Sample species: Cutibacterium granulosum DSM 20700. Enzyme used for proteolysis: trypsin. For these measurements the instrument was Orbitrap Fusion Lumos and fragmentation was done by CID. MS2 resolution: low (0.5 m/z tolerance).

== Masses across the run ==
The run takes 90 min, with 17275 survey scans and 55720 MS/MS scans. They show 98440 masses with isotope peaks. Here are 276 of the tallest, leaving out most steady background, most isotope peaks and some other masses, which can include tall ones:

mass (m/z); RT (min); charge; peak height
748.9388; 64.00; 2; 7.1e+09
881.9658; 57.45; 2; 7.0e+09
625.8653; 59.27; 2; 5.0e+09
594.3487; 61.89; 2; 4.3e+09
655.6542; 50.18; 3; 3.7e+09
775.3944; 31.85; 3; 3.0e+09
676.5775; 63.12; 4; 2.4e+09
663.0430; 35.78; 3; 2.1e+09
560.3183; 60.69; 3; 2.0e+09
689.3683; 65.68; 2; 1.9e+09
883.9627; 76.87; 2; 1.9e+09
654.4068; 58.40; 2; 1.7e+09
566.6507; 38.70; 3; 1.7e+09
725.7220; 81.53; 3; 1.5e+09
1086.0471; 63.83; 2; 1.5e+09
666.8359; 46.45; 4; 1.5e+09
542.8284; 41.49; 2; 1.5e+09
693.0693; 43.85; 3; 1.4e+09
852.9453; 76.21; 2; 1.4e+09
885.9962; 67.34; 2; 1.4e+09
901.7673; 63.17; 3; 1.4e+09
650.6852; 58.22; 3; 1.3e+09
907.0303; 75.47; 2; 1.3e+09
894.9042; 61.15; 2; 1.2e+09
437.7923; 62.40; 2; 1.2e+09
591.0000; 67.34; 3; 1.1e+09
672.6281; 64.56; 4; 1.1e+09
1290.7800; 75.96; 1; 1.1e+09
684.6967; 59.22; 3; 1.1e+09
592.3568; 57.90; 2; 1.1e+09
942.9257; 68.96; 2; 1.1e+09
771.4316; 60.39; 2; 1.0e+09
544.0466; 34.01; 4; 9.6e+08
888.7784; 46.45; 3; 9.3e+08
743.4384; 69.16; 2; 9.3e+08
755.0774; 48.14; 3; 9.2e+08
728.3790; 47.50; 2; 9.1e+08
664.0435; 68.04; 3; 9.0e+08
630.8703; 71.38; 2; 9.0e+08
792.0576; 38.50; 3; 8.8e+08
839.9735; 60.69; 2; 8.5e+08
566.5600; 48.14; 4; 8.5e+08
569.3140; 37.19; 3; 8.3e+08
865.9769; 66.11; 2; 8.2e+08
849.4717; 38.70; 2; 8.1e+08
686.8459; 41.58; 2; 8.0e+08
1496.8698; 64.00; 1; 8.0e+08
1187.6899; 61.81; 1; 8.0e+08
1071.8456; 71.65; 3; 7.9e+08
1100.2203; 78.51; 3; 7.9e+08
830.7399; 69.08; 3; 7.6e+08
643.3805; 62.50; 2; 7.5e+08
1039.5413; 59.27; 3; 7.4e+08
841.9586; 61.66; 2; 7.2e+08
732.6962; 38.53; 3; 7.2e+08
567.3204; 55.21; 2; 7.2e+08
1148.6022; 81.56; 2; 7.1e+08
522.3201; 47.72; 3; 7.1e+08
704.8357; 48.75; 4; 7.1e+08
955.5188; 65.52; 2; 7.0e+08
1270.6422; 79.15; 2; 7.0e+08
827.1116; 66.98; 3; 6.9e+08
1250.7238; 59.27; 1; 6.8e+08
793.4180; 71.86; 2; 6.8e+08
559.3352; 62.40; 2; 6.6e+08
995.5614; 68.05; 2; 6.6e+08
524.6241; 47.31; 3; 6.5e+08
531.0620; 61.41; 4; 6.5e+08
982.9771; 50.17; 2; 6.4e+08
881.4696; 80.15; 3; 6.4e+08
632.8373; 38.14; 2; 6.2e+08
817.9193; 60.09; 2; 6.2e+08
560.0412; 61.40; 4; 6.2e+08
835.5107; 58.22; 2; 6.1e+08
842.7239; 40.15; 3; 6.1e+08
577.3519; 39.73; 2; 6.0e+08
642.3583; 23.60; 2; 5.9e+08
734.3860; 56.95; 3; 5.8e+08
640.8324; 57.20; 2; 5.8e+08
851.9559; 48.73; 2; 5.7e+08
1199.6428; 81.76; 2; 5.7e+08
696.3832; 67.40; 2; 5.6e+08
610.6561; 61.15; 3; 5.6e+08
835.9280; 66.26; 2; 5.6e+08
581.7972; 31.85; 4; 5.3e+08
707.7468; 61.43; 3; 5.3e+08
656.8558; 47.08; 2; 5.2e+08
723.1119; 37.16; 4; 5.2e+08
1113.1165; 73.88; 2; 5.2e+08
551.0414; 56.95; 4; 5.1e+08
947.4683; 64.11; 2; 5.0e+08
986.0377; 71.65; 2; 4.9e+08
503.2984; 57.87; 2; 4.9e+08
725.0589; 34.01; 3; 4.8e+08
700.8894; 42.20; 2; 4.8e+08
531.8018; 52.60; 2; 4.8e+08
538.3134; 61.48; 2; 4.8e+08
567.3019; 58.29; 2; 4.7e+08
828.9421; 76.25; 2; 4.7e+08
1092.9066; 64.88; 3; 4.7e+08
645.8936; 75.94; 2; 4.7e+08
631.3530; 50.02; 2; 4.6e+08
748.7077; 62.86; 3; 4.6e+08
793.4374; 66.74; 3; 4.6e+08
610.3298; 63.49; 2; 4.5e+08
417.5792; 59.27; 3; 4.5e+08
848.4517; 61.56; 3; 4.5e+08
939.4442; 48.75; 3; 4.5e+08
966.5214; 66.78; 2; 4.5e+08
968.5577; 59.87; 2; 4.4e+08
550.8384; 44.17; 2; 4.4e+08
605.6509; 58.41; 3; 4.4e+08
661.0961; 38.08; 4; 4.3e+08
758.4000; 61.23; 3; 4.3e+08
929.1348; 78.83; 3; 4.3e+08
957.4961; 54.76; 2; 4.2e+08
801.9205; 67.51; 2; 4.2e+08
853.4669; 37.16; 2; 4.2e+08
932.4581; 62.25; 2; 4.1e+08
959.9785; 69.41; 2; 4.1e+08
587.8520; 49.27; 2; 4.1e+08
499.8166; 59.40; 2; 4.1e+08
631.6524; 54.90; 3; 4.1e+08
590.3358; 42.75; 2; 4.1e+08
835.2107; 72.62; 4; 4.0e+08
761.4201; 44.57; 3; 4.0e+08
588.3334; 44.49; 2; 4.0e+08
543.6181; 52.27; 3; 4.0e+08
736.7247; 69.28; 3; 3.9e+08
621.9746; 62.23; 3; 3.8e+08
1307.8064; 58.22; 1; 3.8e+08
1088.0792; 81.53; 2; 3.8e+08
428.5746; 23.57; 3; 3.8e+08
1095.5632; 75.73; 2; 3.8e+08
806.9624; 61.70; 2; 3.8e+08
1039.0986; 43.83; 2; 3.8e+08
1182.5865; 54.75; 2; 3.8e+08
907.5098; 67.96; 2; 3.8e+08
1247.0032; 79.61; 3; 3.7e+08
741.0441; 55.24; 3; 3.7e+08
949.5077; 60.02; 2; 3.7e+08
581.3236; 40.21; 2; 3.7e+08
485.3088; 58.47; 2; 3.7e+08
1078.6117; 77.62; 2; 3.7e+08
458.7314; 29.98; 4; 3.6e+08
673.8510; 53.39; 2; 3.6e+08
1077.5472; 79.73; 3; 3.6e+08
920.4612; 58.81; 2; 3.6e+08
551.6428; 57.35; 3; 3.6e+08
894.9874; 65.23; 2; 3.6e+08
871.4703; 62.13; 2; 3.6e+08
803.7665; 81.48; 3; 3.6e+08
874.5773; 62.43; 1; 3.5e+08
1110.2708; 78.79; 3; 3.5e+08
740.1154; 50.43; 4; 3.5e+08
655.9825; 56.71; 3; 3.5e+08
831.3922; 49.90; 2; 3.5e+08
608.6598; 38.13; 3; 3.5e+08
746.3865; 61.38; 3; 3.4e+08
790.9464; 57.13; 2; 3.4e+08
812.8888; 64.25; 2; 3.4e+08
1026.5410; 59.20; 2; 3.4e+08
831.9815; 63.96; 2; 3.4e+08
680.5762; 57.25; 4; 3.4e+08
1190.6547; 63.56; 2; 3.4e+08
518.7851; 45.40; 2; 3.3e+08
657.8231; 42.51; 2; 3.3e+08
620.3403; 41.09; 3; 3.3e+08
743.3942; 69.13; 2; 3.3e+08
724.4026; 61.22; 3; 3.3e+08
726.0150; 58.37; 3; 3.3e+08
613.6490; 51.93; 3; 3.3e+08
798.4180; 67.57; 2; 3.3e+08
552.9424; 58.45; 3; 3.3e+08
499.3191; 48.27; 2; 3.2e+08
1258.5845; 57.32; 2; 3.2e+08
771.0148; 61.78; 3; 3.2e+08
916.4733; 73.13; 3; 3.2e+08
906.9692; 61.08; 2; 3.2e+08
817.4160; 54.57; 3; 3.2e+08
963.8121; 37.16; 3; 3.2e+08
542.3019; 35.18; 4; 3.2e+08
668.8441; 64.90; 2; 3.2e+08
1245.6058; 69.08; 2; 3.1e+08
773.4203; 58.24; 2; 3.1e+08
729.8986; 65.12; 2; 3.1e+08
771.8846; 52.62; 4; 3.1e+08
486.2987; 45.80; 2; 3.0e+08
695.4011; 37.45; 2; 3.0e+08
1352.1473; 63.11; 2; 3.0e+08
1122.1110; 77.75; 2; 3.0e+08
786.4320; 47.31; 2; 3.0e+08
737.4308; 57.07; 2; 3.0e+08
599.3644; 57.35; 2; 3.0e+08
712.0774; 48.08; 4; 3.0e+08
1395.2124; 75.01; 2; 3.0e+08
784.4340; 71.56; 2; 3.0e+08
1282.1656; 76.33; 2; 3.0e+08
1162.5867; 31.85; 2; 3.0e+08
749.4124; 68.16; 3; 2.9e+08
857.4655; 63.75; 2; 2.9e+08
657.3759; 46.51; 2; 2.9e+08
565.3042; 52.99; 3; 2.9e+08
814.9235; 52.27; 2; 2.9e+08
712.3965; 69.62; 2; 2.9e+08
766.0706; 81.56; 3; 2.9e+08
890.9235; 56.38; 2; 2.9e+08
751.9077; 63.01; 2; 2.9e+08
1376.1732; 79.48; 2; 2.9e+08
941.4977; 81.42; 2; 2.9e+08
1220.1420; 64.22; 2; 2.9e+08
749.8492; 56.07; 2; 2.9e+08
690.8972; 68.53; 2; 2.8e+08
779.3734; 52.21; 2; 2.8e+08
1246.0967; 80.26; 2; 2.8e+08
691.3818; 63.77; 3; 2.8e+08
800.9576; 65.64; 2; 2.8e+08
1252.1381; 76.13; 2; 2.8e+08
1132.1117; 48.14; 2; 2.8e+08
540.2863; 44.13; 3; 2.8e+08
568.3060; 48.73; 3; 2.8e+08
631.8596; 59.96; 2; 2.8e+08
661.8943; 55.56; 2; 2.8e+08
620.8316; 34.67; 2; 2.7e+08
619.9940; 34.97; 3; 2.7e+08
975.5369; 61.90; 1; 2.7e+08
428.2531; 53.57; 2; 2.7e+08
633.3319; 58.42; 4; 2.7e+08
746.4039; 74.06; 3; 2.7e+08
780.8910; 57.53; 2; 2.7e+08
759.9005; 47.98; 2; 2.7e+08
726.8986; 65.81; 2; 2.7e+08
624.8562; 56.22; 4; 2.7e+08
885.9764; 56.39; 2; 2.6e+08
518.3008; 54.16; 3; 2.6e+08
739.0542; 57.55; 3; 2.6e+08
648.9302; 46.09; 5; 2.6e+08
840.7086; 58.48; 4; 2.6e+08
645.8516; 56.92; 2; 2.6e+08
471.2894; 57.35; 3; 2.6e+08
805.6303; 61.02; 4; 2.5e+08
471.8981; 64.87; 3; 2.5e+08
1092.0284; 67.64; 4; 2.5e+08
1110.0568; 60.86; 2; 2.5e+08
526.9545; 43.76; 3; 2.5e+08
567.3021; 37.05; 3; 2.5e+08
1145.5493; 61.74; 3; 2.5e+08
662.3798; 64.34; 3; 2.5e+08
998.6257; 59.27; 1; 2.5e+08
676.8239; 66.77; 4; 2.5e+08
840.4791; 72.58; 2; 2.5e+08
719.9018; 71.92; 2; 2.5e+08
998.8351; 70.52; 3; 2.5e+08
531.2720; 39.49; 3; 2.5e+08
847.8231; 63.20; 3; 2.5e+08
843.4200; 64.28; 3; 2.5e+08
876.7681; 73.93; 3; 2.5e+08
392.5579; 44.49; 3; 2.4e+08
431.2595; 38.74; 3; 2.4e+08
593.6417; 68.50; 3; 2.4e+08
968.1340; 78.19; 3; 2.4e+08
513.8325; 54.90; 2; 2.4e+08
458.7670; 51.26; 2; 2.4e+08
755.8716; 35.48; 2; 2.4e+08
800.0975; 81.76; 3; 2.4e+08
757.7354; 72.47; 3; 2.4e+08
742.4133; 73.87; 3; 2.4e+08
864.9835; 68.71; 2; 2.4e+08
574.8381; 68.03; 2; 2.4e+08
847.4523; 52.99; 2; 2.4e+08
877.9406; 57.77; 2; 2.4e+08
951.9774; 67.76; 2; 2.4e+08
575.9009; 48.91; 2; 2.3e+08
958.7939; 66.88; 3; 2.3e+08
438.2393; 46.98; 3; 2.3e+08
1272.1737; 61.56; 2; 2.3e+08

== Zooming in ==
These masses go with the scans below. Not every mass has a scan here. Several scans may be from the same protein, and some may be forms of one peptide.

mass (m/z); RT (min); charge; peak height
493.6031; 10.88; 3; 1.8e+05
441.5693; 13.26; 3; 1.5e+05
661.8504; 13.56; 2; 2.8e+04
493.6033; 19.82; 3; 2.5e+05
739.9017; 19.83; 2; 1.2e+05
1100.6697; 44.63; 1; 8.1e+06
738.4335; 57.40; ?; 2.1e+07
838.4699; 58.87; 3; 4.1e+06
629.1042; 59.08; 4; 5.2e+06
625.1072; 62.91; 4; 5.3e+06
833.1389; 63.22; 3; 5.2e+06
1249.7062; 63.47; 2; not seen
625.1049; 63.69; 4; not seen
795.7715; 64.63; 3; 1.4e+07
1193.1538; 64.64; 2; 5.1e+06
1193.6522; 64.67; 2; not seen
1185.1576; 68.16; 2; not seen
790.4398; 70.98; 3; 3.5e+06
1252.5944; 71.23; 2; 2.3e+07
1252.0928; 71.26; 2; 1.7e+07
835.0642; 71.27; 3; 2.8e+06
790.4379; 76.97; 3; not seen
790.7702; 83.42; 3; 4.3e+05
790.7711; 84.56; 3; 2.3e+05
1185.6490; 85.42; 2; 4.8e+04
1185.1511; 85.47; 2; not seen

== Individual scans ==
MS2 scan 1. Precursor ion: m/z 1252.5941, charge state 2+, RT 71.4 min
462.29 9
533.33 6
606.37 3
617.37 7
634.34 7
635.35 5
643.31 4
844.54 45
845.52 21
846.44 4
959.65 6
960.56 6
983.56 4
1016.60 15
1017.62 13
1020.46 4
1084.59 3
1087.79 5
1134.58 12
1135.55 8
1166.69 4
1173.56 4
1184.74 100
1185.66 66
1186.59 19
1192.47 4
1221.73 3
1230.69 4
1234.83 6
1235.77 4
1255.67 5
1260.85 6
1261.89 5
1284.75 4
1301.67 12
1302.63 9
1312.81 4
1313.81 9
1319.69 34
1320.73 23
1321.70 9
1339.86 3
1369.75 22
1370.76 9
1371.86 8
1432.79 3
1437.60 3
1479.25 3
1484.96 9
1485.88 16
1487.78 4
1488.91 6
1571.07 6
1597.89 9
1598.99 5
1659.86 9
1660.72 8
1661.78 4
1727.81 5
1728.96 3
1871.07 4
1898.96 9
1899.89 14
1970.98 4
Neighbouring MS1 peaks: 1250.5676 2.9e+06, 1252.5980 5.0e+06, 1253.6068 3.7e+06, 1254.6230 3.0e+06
Candidate peptides:
1. AAGYEIGDELDGGAPAGDPLTAWTR picked at isotope +1 [99%]
Ion assignments:
mz,ion
462.29,y3
533.33,y4
844.54,y7
959.65,y8
1016.60,y9
1087.79,y10
1184.74,y11
1255.67,y12
1312.81,y13
1369.75,y14
1484.96,y15
1597.89,y16
1898.96,y19
1134.58,b11
1319.69,b14
1487.78,b16
1659.86,b18
1970.98,b21
617.37,y5-NH3
1166.69,y11-H2O
1173.56,b12-H2O
1230.69,b13-H2O
1301.67,b14-H2O
845.52,y7 iso1
1135.55,b11 iso1
1185.66,y11 iso1
1302.63,b14-H2O iso1
1320.73,b14 iso1
1370.76,y14 iso1
1598.99,y16 iso1
1660.72,b18 iso1

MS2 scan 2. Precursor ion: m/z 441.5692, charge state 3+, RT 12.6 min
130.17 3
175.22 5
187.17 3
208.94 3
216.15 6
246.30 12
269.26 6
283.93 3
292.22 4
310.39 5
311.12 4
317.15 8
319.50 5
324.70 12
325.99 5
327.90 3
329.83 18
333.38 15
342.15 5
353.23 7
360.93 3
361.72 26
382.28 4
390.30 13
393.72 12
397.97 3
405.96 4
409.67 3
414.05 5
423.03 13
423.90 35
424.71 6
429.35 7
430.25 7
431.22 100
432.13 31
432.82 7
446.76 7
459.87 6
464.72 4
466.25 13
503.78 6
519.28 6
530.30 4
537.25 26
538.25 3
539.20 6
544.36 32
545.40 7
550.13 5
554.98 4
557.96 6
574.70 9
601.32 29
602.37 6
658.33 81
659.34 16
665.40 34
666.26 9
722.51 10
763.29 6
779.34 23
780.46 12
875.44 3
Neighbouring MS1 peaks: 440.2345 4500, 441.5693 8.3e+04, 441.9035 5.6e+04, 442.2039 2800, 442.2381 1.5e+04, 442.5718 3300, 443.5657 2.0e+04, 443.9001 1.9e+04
Candidate peptides:
1. AHSVAAQGGINAAR [99%]
Ion assignments:
mz,ion
175.22,y1
246.30,y2
317.15,y3
431.22,y4
216.15,y4²⁺
544.36,y5
601.32,y6
658.33,y7
329.83,y7²⁺
393.72,y8²⁺
429.35,y9²⁺
464.72,y10²⁺
557.96,y12²⁺
466.25,b5
537.25,b6
665.40,b7
333.38,b7²⁺
361.72,b8²⁺
779.34,b9
390.30,b9²⁺
446.76,b10²⁺
503.78,b11²⁺
574.70,b13²⁺
519.28,b6-H2O
875.44,b10-NH3
432.13,y4 iso1
538.25,b6 iso1
545.40,y5 iso1
602.37,y6 iso1
659.34,y7 iso1
666.26,b7 iso1
780.46,b9 iso1

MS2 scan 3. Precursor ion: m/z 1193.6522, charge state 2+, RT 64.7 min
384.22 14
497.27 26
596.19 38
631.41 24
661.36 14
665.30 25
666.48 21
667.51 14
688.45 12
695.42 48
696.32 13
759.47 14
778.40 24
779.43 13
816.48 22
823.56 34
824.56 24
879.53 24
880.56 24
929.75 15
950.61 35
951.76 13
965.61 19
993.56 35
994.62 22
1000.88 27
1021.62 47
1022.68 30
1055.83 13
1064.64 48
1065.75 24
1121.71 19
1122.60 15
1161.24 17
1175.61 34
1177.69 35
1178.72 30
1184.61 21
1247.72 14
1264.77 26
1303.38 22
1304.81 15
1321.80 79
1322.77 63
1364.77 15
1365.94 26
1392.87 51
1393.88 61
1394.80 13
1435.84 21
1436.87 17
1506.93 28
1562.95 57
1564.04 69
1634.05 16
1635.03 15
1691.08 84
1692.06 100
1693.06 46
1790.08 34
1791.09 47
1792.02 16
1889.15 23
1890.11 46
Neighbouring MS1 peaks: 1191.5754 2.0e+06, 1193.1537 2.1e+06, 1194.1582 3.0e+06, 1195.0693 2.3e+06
Candidate peptides:
1. M(ox)HVIVVGAGLAGSGVAATLGQLGYK picked at isotope +1 [98%]
Ion assignments:
mz,ion
665.30,y6
778.40,y7
879.53,y8
950.61,y9
1021.62,y10
1177.69,y12
1264.77,y13
1321.80,y14
661.36,y14²⁺
1392.87,y15
1562.95,y17
1634.05,y18
1691.08,y19
1790.08,y20
1889.15,y21
384.22,b3
497.27,b4
695.42,b6
823.56,b8
880.56,b9
993.56,b10
1064.64,b11
1121.71,b12
1364.77,b15
1435.84,b16
1506.93,b17
1304.81,y14-NH3
965.61,a10
1247.72,b14-H2O or y13-NH3
696.32,b6 iso1
779.43,y7 iso1
951.76,y9 iso1
994.62,b10 iso1
1022.68,y10 iso1
1065.75,b11 iso1
1122.60,b12 iso1
1178.72,y12 iso1
1322.77,y14 iso1
1436.87,b16 iso1
1564.04,y17 iso1
1635.03,y18 iso1
1692.06,y19 iso1
1791.09,y20 iso1

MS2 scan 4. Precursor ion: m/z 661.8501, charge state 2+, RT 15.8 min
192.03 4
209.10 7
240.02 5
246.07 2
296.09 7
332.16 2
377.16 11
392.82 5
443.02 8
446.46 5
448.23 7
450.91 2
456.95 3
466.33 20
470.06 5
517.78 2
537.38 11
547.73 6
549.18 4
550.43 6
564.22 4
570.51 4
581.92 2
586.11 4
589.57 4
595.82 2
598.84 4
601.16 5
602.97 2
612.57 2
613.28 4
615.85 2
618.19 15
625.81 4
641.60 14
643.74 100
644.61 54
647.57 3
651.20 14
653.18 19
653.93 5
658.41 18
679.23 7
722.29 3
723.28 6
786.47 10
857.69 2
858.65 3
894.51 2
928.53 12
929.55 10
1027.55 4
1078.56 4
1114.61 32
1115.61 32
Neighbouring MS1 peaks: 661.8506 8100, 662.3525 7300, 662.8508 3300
Same neutral mass as scan 2, in a different charge state, but 3 min later. Shared peaks include scan 2's b5, b6 and y7.
Candidate peptides:
1. AHSVAAQGGINAAR [99%]
Ion assignments:
mz,ion
658.41,y7
786.47,y8
928.53,y10
1027.55,y11
1114.61,y12
209.10,b2
296.09,b3
466.33,b5
537.38,b6
722.29,b8
377.16,b4-H2O
448.23,b5-H2O
653.18,p-H2O²⁺

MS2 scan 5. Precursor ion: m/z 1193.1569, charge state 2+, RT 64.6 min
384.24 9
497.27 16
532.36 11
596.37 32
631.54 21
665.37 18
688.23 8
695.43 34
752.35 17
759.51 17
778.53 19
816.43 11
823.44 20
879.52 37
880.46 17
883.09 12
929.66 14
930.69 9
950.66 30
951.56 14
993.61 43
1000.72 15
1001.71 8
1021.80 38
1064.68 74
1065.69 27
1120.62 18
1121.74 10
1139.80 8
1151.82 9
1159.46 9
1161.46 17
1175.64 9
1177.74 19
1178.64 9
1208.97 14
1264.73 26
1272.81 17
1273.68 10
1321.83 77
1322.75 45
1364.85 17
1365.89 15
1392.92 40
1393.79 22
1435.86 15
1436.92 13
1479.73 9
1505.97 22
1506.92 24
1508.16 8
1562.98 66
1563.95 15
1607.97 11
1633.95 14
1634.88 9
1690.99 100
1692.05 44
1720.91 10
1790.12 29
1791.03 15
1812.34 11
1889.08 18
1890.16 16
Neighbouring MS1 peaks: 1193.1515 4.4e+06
Candidate peptides:
1. M(ox)HVIVVGAGLAGSGVAATLGQLGYK [98%]
Ion assignments:
mz,ion
665.37,y6
778.53,y7
879.52,y8
950.66,y9
1021.80,y10
1120.62,y11
1177.74,y12
1264.73,y13
1321.83,y14
1392.92,y15
1505.97,y16
1562.98,y17
1633.95,y18
1690.99,y19
1790.12,y20
1889.08,y21
384.24,b3
497.27,b4
596.37,b5
695.43,b6
752.35,b7
823.44,b8
993.61,b10
1064.68,b11
1121.74,b12
1364.85,b15
1435.86,b16
1506.92,b17
1607.97,b18
1720.91,b19
951.56,y9 iso1
1065.69,b11 iso1
1178.64,y12 iso1
1322.75,y14 iso1
1365.89,b15 iso1
1393.79,y15 iso1
1436.92,b16 iso1
1563.95,y17 iso1
1634.88,y18 iso1
1692.05,y19 iso1
1791.03,y20 iso1
1890.16,y21 iso1

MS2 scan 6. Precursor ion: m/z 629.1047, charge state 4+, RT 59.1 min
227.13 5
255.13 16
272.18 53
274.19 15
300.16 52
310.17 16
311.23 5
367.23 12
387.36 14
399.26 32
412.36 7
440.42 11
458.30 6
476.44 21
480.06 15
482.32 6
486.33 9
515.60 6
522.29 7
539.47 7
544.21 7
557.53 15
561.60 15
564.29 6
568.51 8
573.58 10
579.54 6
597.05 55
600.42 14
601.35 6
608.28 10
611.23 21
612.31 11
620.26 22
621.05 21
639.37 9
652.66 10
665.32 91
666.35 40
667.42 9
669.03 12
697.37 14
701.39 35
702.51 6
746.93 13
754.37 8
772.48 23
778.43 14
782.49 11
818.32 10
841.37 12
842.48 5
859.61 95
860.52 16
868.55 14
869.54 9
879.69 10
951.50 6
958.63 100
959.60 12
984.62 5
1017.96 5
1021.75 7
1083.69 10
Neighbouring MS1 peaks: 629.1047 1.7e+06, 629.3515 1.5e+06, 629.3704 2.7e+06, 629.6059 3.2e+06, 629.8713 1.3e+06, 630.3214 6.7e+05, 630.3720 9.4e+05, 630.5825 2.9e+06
Compared with scan 5, this peptide measures about 128.09 Da heavier. Recurring here: scan 5's y6, y7, y8 and y10. Shifted by that mass: scan 5's b8 to 951.50 (b9 here).
Candidate peptides:
1. KM(ox)HVIVVGAGLAGSGVAATLGQLGYK [99%]
Ion assignments:
mz,ion
310.17,y2
367.23,y3
480.06,y4
608.28,y5
665.32,y6
778.43,y7
879.69,y8
1021.75,y10
412.36,b7²⁺
951.50,b9
476.44,b9²⁺
561.60,b11²⁺
597.05,b12²⁺
669.03,b14²⁺
818.32,b18²⁺
868.55,b19²⁺
579.54,b19³⁺
859.61,b19-H2O²⁺
697.37,b15²⁺ or y15²⁺
746.93,b16²⁺ or y24³⁺
666.35,y6 iso1

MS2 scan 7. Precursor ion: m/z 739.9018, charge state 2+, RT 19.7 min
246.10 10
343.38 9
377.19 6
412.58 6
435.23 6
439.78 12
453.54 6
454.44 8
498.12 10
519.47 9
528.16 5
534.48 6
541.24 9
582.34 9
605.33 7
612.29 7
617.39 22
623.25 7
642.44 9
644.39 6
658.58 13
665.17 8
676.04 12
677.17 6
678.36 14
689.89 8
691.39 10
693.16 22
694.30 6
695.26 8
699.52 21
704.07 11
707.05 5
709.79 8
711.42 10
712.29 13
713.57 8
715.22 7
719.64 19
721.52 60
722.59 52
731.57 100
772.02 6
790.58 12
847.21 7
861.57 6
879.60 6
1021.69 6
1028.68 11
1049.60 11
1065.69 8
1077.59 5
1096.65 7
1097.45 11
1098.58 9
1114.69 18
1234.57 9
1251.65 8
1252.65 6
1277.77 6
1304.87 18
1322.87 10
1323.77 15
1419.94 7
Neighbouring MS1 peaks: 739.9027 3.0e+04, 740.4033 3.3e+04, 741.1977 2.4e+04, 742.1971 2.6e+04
Candidate peptides:
1. RAHSVAAQGGINAAR [99%]
Ion assignments:
mz,ion
246.10,y2
658.58,y7
1114.69,y12
1251.65,y13
1322.87,y14
1304.87,b14
1096.65,y12-H2O
435.23,b4-NH3
534.48,b5-NH3
605.33,b6-NH3
861.57,b9-NH3
617.39,b13²⁺ or y13-H2O²⁺
1252.65,y13 iso1

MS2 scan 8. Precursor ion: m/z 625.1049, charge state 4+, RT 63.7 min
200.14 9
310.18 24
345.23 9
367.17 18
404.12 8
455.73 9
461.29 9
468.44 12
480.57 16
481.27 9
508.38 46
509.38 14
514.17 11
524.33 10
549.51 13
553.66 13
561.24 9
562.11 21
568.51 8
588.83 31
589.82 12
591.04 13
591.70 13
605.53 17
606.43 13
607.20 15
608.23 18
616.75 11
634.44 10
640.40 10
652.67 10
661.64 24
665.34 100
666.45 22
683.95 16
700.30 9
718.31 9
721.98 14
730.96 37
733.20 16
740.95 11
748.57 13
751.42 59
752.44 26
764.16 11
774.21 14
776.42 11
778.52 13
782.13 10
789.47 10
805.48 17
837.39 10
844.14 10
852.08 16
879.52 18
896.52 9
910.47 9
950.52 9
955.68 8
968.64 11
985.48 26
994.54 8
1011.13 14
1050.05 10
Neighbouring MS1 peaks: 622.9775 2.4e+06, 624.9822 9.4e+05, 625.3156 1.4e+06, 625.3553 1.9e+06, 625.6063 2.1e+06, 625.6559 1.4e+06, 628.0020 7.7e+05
Against scan 6, the neutral mass is about 16.00 Da lighter. Recurring here: that scan's y2, y3, y6, y7 and y8. Shifted by that mass, divided by the ion's charge: that scan's b9²⁺ to 468.44, b12²⁺ to 588.83.
Candidate peptides:
1. KMHVIVVGAGLAGSGVAATLGQLGYK [99%]
Ion assignments:
mz,ion
310.18,y2
367.17,y3
665.34,y6
778.52,y7
879.52,y8
950.52,y9
661.64,y14²⁺
782.13,y17²⁺
468.44,b9²⁺
588.83,b12²⁺
789.47,b7-H2O
666.45,y6 iso1

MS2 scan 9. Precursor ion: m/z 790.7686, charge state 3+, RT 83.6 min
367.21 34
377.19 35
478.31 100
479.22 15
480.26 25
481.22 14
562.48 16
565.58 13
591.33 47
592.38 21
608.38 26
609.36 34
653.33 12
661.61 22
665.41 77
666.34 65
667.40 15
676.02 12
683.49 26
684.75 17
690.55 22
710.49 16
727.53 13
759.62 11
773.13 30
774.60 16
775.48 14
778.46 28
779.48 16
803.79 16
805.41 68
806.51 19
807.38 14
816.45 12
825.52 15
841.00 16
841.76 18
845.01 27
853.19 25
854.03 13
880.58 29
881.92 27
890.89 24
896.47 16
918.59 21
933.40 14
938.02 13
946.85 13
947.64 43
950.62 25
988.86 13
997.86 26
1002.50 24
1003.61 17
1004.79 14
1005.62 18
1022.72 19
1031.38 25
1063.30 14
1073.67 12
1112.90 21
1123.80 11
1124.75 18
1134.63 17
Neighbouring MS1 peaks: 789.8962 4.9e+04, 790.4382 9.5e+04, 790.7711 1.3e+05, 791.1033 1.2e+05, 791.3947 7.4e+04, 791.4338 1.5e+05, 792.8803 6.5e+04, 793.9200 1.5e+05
Candidate peptides:
1. MHVIVVGAGLAGSGVAATLGQ(deam)LGYK [85%]
Ion assignments:
mz,ion
367.21,y3
480.26,y4
609.36,y5
666.34,y6
880.58,y8
896.47,y20²⁺
710.49,b16²⁺
853.19,b19²⁺
1112.90,b24²⁺
591.33,y5-H2O
1002.50,b22²⁺ or y22²⁺
592.38,y5-H2O iso1
667.40,y6 iso1

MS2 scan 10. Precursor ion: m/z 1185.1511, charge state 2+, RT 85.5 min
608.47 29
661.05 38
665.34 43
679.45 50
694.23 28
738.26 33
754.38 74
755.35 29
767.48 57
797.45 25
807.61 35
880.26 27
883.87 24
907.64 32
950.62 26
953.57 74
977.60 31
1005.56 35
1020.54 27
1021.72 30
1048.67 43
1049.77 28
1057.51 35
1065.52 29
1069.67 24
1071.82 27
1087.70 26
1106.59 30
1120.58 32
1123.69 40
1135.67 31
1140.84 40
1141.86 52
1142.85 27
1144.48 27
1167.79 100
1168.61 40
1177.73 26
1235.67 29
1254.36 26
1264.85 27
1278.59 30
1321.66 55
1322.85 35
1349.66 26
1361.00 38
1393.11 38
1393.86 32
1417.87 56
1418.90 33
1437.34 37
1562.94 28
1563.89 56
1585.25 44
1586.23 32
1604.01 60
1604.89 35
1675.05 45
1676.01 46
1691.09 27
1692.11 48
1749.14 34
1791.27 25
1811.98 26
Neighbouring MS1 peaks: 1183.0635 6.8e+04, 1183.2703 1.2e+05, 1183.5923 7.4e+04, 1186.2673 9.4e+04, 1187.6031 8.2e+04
Relative to scan 5, this peptide measures about 16.01 Da lighter. Recurring here: that scan's y9, y10, y11, y12, y13, y14, y17 and y19. Moved by the same mass: scan 5's b6 to 679.45, b8 to 807.61, b10 to 977.60, b11 to 1048.67.
Candidate peptides:
1. MHVIVVGAGLAGSGVAATLGQLGYK [90%]
Ion assignments:
mz,ion
608.47,y5
665.34,y6
950.62,y9
1021.72,y10
1120.58,y11
1177.73,y12
1264.85,y13
1321.66,y14
1562.94,y17
1691.09,y19
679.45,b6
807.61,b8
977.60,b10
1048.67,b11
1087.70,b12-H2O
1020.54,a11
1049.77,b11 iso1
1322.85,y14 iso1

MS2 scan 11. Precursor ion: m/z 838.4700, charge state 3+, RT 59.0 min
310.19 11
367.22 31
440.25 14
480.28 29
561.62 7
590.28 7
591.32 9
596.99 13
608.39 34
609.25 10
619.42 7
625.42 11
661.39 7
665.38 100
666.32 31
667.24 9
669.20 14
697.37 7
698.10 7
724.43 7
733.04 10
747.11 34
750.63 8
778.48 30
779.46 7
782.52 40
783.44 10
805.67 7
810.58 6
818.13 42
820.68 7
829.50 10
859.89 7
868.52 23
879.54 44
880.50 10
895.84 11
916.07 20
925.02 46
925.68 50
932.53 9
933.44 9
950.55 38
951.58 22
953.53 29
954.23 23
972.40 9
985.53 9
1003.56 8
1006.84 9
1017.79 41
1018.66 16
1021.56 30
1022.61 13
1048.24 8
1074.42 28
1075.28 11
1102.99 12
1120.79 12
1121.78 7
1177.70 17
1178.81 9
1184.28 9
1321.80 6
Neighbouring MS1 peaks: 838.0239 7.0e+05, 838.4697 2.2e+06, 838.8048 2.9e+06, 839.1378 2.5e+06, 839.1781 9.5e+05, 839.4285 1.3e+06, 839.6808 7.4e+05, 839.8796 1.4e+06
The same neutral mass as scan 6, in a different charge state and at about the same time. Recurring here: scan 6's y2, y3, y4, y5, y6, y7, y8 and y10.
Candidate peptides:
1. KM(ox)HVIVVGAGLAGSGVAATLGQLGYK [99%]
Ion assignments:
mz,ion
310.19,y2
367.22,y3
480.28,y4
608.39,y5
665.38,y6
778.48,y7
879.54,y8
950.55,y9
1021.56,y10
1120.79,y11
1177.70,y12
1321.80,y14
661.39,y14²⁺
895.84,y20²⁺
724.43,b6
561.62,b11²⁺
596.99,b12²⁺
669.20,b14²⁺
818.13,b18²⁺
868.52,b19²⁺
925.02,b20²⁺
953.53,b21²⁺
1017.79,b22²⁺
1074.42,b23²⁺
1102.99,b24²⁺
590.28,y5-H2O
591.32,y5-NH3
932.53,y9-H2O
1003.56,y10-H2O
916.07,b20-H2O²⁺
625.42,b5 or b13²⁺
747.11,b16²⁺ or y24³⁺
933.44,y9-NH3 or b9-H2O
1184.28,b25²⁺ or y25-H2O²⁺
609.25,y5 iso1
666.32,y6 iso1
779.46,y7 iso1
1022.61,y10 iso1
1178.81,y12 iso1

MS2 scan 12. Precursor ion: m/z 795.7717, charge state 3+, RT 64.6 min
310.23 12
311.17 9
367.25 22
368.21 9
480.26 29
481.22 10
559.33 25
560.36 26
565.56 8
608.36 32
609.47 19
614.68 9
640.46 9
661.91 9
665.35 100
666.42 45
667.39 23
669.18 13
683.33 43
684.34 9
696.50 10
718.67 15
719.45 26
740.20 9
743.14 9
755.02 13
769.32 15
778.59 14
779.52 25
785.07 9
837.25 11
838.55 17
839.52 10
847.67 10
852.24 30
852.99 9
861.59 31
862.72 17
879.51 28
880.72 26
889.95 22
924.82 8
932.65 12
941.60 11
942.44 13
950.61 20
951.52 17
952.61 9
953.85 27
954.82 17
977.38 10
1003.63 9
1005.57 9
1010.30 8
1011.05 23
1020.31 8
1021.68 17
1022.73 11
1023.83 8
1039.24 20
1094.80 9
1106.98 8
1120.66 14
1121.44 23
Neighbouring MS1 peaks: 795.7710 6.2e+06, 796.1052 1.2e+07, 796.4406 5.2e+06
Same neutral mass as scan 5, at another charge and at about the same time. The peaks in common include that scan's y6, y7, y8, y9, y10 and y11.
Candidate peptides:
1. M(ox)HVIVVGAGLAGSGVAATLGQLGYK [99%]
Ion assignments:
mz,ion
310.23,y2
367.25,y3
480.26,y4
608.36,y5
665.35,y6
778.59,y7
879.51,y8
950.61,y9
1021.68,y10
1120.66,y11
683.33,b15²⁺
718.67,b16²⁺
1010.30,b22²⁺
852.24,b19-H2O²⁺
481.22,y4 iso1
666.42,y6 iso1
1022.73,y10 iso1

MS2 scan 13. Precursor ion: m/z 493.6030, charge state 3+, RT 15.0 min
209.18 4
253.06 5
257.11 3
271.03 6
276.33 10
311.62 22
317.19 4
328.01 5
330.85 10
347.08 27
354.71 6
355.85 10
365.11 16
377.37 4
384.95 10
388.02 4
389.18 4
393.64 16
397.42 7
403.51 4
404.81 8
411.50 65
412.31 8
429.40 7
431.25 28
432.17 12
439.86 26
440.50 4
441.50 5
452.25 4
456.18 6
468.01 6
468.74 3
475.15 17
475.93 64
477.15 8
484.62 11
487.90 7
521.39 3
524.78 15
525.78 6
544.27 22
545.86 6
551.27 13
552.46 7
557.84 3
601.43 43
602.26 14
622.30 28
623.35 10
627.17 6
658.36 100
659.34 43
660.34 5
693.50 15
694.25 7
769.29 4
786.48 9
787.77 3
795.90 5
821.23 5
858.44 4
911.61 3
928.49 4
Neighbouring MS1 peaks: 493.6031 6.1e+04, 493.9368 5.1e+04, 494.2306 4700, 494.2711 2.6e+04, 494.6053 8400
Relative to scan 2, this peptide measures about 156.10 Da heavier. Recurring here: that scan's y3, y4, y5, y6, y7, y8²⁺, y9²⁺ and y12²⁺. Shifted by that mass, divided by the ion's charge: scan 2's b5 to 622.30 (b6 here), b6 to 693.50 (b7 here), b7²⁺ to 411.50 (b8²⁺ here), b8²⁺ to 439.86 (b9²⁺ here), b10²⁺ to 524.78 (b11²⁺ here).
Candidate peptides:
1. RAHSVAAQGGINAAR [99%]
Ion assignments:
mz,ion
317.19,y3
431.25,y4
544.27,y5
601.43,y6
658.36,y7
786.48,y8
393.64,y8²⁺
429.40,y9²⁺
928.49,y10
557.84,y12²⁺
365.11,b3
452.25,b4
551.27,b5
276.33,b5²⁺
622.30,b6
311.62,b6²⁺
693.50,b7
411.50,b8²⁺
439.86,b9²⁺
524.78,b11²⁺
347.08,b7²⁺ or b3-H2O
602.26,y6 iso1
623.35,b6 iso1
659.34,y7 iso1

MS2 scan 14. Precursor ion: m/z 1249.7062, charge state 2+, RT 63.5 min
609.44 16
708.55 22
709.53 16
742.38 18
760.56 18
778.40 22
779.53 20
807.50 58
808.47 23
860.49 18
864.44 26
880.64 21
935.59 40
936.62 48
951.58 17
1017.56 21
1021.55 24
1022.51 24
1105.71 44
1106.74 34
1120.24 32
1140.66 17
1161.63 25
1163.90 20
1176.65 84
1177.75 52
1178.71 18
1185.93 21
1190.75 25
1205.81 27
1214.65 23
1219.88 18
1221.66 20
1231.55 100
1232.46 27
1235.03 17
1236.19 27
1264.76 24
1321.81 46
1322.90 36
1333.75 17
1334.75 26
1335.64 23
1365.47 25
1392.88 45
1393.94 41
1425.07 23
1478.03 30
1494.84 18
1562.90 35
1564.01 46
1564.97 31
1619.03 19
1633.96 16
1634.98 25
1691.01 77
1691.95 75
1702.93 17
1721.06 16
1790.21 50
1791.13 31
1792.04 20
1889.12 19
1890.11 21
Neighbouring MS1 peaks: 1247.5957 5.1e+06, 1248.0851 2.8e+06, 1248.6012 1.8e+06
Candidate peptides:
1. KMHVIVVGAGLAGSGVAATLGQLGYK picked at isotope +1 [99%]
Ion assignments:
mz,ion
778.40,y7
1021.55,y10
1177.75,y12
1264.76,y13
1321.81,y14
1392.88,y15
1562.90,y17
1633.96,y18
1691.01,y19
1790.21,y20
1889.12,y21
609.44,b5
708.55,b6
807.50,b7
864.44,b8
935.59,b9
1105.71,b11
1176.65,b12
1619.03,b18
860.49,b19²⁺
760.56,y7-H2O
1702.93,b19-NH3
1205.81,a13
808.47,b7 iso1
1106.74,b11 iso1
1178.71,y12 iso1
1322.90,y14 iso1
1393.94,y15 iso1
1691.95,y19 iso1
1791.13,y20 iso1

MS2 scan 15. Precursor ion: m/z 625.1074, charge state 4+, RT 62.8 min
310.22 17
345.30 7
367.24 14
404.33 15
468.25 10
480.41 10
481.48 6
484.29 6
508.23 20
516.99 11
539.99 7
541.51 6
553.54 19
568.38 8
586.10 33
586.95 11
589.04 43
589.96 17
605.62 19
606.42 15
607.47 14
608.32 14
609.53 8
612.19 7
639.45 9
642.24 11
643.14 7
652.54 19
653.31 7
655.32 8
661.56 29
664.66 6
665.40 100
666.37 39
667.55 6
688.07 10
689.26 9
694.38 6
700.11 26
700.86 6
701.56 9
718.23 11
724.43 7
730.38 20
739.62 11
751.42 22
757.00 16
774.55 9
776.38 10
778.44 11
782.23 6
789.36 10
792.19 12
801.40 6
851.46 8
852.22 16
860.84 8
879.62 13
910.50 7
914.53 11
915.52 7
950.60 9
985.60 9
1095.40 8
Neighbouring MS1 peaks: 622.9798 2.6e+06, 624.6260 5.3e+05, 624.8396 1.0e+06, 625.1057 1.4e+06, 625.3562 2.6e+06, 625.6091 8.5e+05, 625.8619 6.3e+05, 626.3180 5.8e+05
The same precursor as scan 8. Shared peaks include scan 8's y2, y3, y6, y7, y8, y9, y14²⁺ and y17²⁺.
Candidate peptides:
1. KMHVIVVGAGLAGSGVAATLGQLGYK [99%]
Ion assignments:
mz,ion
310.22,y2
367.24,y3
480.41,y4
608.32,y5
665.40,y6
778.44,y7
879.62,y8
950.60,y9
661.56,y14²⁺
782.23,y17²⁺
404.33,b7²⁺
553.54,b11²⁺
589.04,b12²⁺
774.55,b17²⁺
516.99,b17³⁺
688.07,y15-H2O²⁺
851.46,b19-H2O²⁺
468.25,b9²⁺ or a4
666.37,y6 iso1

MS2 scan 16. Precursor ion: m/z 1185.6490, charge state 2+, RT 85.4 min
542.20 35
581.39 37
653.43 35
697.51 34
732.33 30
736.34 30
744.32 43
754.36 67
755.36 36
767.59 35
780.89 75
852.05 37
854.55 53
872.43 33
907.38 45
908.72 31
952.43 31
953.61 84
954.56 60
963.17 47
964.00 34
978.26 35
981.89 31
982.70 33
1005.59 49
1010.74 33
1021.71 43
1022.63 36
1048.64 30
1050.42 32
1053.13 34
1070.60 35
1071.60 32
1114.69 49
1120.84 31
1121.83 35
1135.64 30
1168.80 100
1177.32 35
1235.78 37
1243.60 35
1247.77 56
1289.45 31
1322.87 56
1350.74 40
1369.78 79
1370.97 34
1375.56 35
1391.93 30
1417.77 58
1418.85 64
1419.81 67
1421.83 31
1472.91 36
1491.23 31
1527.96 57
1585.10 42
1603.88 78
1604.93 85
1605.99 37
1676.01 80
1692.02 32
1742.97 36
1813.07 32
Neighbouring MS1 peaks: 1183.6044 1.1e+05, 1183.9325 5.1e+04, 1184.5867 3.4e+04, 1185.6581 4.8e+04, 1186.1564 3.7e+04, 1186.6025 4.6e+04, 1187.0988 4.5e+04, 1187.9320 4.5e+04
Candidate peptides:
1. MHVIVVGAGLAGSGVAATLGQ(deam)LGYK [45%]
Ion assignments:
mz,ion
1121.83,y11
1322.87,y14
697.51,y15²⁺
1692.02,y19
736.34,b7
1048.64,b11
1419.81,b16

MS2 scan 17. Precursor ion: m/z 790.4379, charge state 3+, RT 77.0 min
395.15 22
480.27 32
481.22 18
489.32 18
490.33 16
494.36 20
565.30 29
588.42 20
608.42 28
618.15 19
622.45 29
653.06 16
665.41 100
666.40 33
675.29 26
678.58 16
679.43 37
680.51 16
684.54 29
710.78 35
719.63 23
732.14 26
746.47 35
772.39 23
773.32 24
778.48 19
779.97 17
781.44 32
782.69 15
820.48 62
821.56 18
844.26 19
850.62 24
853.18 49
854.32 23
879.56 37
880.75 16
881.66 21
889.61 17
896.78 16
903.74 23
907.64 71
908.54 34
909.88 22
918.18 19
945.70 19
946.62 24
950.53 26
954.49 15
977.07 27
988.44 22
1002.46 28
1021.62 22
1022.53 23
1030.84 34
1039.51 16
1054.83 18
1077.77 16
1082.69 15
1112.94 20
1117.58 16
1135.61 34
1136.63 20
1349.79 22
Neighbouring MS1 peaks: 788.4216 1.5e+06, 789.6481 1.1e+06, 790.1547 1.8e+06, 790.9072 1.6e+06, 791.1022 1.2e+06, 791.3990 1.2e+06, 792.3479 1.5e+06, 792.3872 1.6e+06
Same neutral mass as scan 10, at another charge, but 8 min earlier. Shared peaks include scan 10's b6, y5, y6, y9 and y10.
Candidate peptides:
1. MHVIVVGAGLAGSGVAATLGQLGYK [99%]
Ion assignments:
mz,ion
480.27,y4
608.42,y5
665.41,y6
778.48,y7
879.56,y8
950.53,y9
1021.62,y10
679.43,b6
489.32,b10²⁺
710.78,b16²⁺
853.18,b19²⁺
881.66,b20²⁺
945.70,b21²⁺
1030.84,b23²⁺
666.40,y6 iso1
680.51,b6 iso1
880.75,y8 iso1

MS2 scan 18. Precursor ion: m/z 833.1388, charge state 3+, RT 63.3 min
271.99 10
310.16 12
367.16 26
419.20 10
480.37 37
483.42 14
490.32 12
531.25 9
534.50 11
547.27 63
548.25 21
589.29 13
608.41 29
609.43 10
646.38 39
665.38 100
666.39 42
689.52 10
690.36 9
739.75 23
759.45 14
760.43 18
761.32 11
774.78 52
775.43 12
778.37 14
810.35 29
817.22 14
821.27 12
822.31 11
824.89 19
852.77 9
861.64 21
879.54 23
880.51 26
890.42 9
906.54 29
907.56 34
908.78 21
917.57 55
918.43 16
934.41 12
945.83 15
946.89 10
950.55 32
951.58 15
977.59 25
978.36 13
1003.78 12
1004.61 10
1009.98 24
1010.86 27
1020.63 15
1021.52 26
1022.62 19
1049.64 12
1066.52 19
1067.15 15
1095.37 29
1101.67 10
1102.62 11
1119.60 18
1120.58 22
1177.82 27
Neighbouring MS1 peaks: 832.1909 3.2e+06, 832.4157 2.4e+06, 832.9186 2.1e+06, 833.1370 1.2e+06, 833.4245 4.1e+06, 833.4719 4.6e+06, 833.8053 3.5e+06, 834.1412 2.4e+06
Same neutral mass as scan 8, in a different charge state and at about the same time. Recurring here: scan 8's y2, y3, y6, y7, y8 and y9.
Candidate peptides:
1. KMHVIVVGAGLAGSGVAATLGQLGYK [99%]
Ion assignments:
mz,ion
310.16,y2
367.16,y3
480.37,y4
608.41,y5
665.38,y6
778.37,y7
879.54,y8
950.55,y9
1021.52,y10
1120.58,y11
1177.82,y12
1119.60,y24²⁺
689.52,b15²⁺
774.78,b17²⁺
810.35,b18²⁺
945.83,b21²⁺
1009.98,b22²⁺
1066.52,b23²⁺
760.43,y7-H2O
1102.62,y11-H2O
666.39,y6 iso1
761.32,y7-H2O iso1
951.58,y9 iso1
1022.62,y10 iso1

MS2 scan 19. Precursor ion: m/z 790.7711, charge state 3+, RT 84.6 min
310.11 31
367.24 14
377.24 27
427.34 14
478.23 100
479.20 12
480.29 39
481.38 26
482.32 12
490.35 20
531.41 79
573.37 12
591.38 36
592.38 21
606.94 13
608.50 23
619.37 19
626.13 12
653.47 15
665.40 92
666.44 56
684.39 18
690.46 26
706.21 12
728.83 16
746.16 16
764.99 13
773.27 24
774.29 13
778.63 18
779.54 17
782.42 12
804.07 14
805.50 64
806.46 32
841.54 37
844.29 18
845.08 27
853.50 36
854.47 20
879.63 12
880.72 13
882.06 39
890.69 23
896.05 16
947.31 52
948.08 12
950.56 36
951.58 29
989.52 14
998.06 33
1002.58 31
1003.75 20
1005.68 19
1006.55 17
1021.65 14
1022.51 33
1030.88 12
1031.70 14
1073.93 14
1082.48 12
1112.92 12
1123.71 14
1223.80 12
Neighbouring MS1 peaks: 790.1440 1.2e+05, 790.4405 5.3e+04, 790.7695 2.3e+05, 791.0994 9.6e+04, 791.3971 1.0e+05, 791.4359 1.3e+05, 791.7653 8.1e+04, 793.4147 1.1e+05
Candidate peptides: no reliable match

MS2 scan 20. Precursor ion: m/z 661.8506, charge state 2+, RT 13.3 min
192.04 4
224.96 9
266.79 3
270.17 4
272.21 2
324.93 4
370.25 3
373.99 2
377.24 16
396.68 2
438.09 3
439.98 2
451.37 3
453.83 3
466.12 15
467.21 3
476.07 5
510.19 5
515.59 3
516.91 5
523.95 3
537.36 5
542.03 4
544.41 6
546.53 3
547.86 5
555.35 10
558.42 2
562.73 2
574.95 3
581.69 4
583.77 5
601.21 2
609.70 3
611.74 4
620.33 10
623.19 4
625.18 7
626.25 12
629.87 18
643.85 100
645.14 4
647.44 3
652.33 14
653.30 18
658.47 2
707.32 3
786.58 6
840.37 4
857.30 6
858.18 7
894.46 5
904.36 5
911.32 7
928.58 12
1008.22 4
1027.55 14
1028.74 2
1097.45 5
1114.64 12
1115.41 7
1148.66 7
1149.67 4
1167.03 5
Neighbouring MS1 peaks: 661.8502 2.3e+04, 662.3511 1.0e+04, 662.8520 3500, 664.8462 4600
Same neutral mass as scan 2, in a different charge state. Shared peaks include scan 2's b5, b6, y5 and y7.
Candidate peptides:
1. AHSVAAQGGINAAR [99%]
Ion assignments:
mz,ion
544.41,y5
658.47,y7
786.58,y8
928.58,y10
1027.55,y11
1114.64,y12
626.25,y13²⁺
466.12,b5
537.36,b6
1148.66,b13
377.24,b4-H2O
647.44,b7-H2O
467.21,b5 iso1
1028.74,y11 iso1
1149.67,b13 iso1

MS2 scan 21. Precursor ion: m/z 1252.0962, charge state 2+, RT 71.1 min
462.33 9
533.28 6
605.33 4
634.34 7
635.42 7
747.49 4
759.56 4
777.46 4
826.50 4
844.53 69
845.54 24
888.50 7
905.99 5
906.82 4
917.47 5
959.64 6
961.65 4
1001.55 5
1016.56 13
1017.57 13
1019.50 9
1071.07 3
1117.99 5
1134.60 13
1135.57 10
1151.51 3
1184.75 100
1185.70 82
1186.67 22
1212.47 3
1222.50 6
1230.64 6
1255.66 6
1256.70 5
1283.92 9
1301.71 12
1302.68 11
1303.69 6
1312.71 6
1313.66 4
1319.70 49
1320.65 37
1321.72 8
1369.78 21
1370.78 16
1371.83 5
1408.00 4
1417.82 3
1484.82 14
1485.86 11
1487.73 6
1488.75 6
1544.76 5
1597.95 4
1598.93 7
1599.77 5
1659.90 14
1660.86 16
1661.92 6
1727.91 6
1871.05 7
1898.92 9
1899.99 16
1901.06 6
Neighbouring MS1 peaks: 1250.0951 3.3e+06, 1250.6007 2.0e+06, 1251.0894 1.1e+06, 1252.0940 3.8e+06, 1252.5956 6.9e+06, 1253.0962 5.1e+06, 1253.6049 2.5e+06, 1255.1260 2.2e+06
Candidate peptides:
1. AAGYEIGDELDGGAPAGDPLTAWTR [99%]
Ion assignments:
mz,ion
462.33,y3
533.28,y4
747.49,y6
844.53,y7
959.64,y8
1016.56,y9
1184.75,y11
1255.66,y12
1312.71,y13
1369.78,y14
1484.82,y15
1597.95,y16
1898.92,y19
1071.07,y21²⁺
605.33,b6
777.46,b8
1019.50,b10
1134.60,b11
1319.70,b14
1487.73,b16
1544.76,b17
1659.90,b18
826.50,y7-H2O
759.56,b8-H2O
888.50,b9-H2O
1001.55,b10-H2O
1230.64,b13-H2O
1301.71,b14-H2O
845.54,y7 iso1
1135.57,b11 iso1
1185.70,y11 iso1
1256.70,y12 iso1
1302.68,b14-H2O iso1
1313.66,y13 iso1
1320.65,b14 iso1
1370.78,y14 iso1
1485.86,y15 iso1
1488.75,b16 iso1
1660.86,b18 iso1

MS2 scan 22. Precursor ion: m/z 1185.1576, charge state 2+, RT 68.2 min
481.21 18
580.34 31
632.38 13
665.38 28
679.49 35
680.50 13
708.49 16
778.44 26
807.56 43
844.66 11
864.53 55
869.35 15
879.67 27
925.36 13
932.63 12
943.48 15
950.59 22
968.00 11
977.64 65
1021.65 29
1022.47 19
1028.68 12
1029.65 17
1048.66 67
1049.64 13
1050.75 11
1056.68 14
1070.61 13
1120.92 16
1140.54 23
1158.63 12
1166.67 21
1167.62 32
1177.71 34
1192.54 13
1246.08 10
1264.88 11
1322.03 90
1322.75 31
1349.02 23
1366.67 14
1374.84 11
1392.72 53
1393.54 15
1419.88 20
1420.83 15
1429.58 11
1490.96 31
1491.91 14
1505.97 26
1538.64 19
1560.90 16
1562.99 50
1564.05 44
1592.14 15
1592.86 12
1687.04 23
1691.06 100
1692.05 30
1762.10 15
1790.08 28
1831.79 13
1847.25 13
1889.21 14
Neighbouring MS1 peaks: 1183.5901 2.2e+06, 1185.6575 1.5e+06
Same neutral mass as scan 17, at another charge, but 9 min earlier. Shared peaks include that scan's b6, y6, y7, y8, y9 and y10.
Candidate peptides:
1. MHVIVVGAGLAGSGVAATLGQLGYK [99%]
Ion assignments:
mz,ion
665.38,y6
778.44,y7
879.67,y8
950.59,y9
1021.65,y10
1177.71,y12
1264.88,y13
1322.03,y14
1392.72,y15
1505.97,y16
1562.99,y17
1691.06,y19
1790.08,y20
1889.21,y21
481.21,b4
580.34,b5
679.49,b6
807.56,b8
864.53,b9
977.64,b10
1048.66,b11
1419.88,b16
1490.96,b17
1762.10,b20
932.63,y9-H2O
1374.84,y15-H2O
1687.04,b19-H2O
708.49,a7
680.50,b6 iso1
1022.47,y10 iso1
1049.64,b11 iso1
1393.54,y15 iso1
1420.83,b16 iso1
1491.91,b17 iso1
1564.05,y17 iso1
1692.05,y19 iso1

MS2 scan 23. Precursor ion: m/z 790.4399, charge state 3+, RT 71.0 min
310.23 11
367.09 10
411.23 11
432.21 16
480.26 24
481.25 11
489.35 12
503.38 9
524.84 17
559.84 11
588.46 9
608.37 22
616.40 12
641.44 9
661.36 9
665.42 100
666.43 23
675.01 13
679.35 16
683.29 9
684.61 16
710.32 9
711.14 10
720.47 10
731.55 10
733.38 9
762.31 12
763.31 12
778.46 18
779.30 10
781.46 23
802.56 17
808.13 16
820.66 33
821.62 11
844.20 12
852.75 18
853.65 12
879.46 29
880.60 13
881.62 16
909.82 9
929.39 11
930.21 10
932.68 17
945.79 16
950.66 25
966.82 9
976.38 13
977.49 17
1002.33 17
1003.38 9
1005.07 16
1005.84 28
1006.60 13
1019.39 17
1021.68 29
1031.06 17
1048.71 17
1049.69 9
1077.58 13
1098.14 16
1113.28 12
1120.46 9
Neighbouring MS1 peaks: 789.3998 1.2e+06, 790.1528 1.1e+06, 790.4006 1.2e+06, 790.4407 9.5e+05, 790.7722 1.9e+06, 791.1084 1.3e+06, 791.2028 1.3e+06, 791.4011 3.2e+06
Same neutral mass as scan 22, in a different charge state, but 3 min later. The peaks in common include that scan's b6, b10, b11, y6, y7, y8, y9 and y10.
Candidate peptides:
1. MHVIVVGAGLAGSGVAATLGQLGYK [99%]
Ion assignments:
mz,ion
310.23,y2
367.09,y3
480.26,y4
608.37,y5
665.42,y6
778.46,y7
879.46,y8
950.66,y9
1021.68,y10
679.35,b6
977.49,b10
489.35,b10²⁺
1048.71,b11
524.84,b11²⁺
675.01,b15²⁺
710.32,b16²⁺
881.62,b20²⁺
945.79,b21²⁺
1002.33,b22²⁺
661.36,y14²⁺ or b6-H2O
666.43,y6 iso1
779.30,y7 iso1
880.60,y8 iso1
1049.69,b11 iso1

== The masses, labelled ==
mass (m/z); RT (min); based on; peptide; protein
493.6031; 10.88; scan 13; RAHSVAAQGGINAAR; sdhA
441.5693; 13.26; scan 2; AHSVAAQGGINAAR; sdhA
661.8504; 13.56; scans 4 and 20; AHSVAAQGGINAAR; sdhA
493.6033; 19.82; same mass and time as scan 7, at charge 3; RAHSVAAQGGINAAR; sdhA
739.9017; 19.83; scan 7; RAHSVAAQGGINAAR; sdhA
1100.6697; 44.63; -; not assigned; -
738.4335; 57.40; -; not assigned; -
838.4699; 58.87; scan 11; KM(ox)HVIVVGAGLAGSGVAATLGQLGYK; sdhA
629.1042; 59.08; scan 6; KM(ox)HVIVVGAGLAGSGVAATLGQLGYK; sdhA
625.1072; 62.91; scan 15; KMHVIVVGAGLAGSGVAATLGQLGYK; sdhA
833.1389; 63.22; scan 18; KMHVIVVGAGLAGSGVAATLGQLGYK; sdhA
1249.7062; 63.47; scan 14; KMHVIVVGAGLAGSGVAATLGQLGYK picked at isotope +1; sdhA
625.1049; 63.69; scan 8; KMHVIVVGAGLAGSGVAATLGQLGYK; sdhA
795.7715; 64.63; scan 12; M(ox)HVIVVGAGLAGSGVAATLGQLGYK; sdhA
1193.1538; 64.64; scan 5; M(ox)HVIVVGAGLAGSGVAATLGQLGYK; sdhA
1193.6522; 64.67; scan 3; M(ox)HVIVVGAGLAGSGVAATLGQLGYK picked at isotope +1; sdhA
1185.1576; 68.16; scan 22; MHVIVVGAGLAGSGVAATLGQLGYK; sdhA
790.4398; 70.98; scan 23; MHVIVVGAGLAGSGVAATLGQLGYK; sdhA
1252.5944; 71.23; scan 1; AAGYEIGDELDGGAPAGDPLTAWTR picked at isotope +1; sdhA
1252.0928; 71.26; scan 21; AAGYEIGDELDGGAPAGDPLTAWTR; sdhA
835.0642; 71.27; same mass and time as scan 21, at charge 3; AAGYEIGDELDGGAPAGDPLTAWTR; sdhA
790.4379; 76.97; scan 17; MHVIVVGAGLAGSGVAATLGQLGYK; sdhA
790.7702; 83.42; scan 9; MHVIVVGAGLAGSGVAATLGQ(deam)LGYK; sdhA
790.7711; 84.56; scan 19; not assigned; -
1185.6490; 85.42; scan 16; MHVIVVGAGLAGSGVAATLGQ(deam)LGYK (only a guess); sdhA, if the peptide is right
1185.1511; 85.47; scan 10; MHVIVVGAGLAGSGVAATLGQLGYK; sdhA

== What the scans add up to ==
- Scans 1, 2, 3, 4, 5, 6, 7, 8, 9, 10, 11, 12, 13, 14, 15, 17, 18, 20, 21, 22 and 23: 5 peptides of Succinate dehydrogenase (sdhA, A0A9X5LTU8). These scans cover residues 7-31, 46-71 and 83-97 of its 650 residues. Scan 16 may belong here too.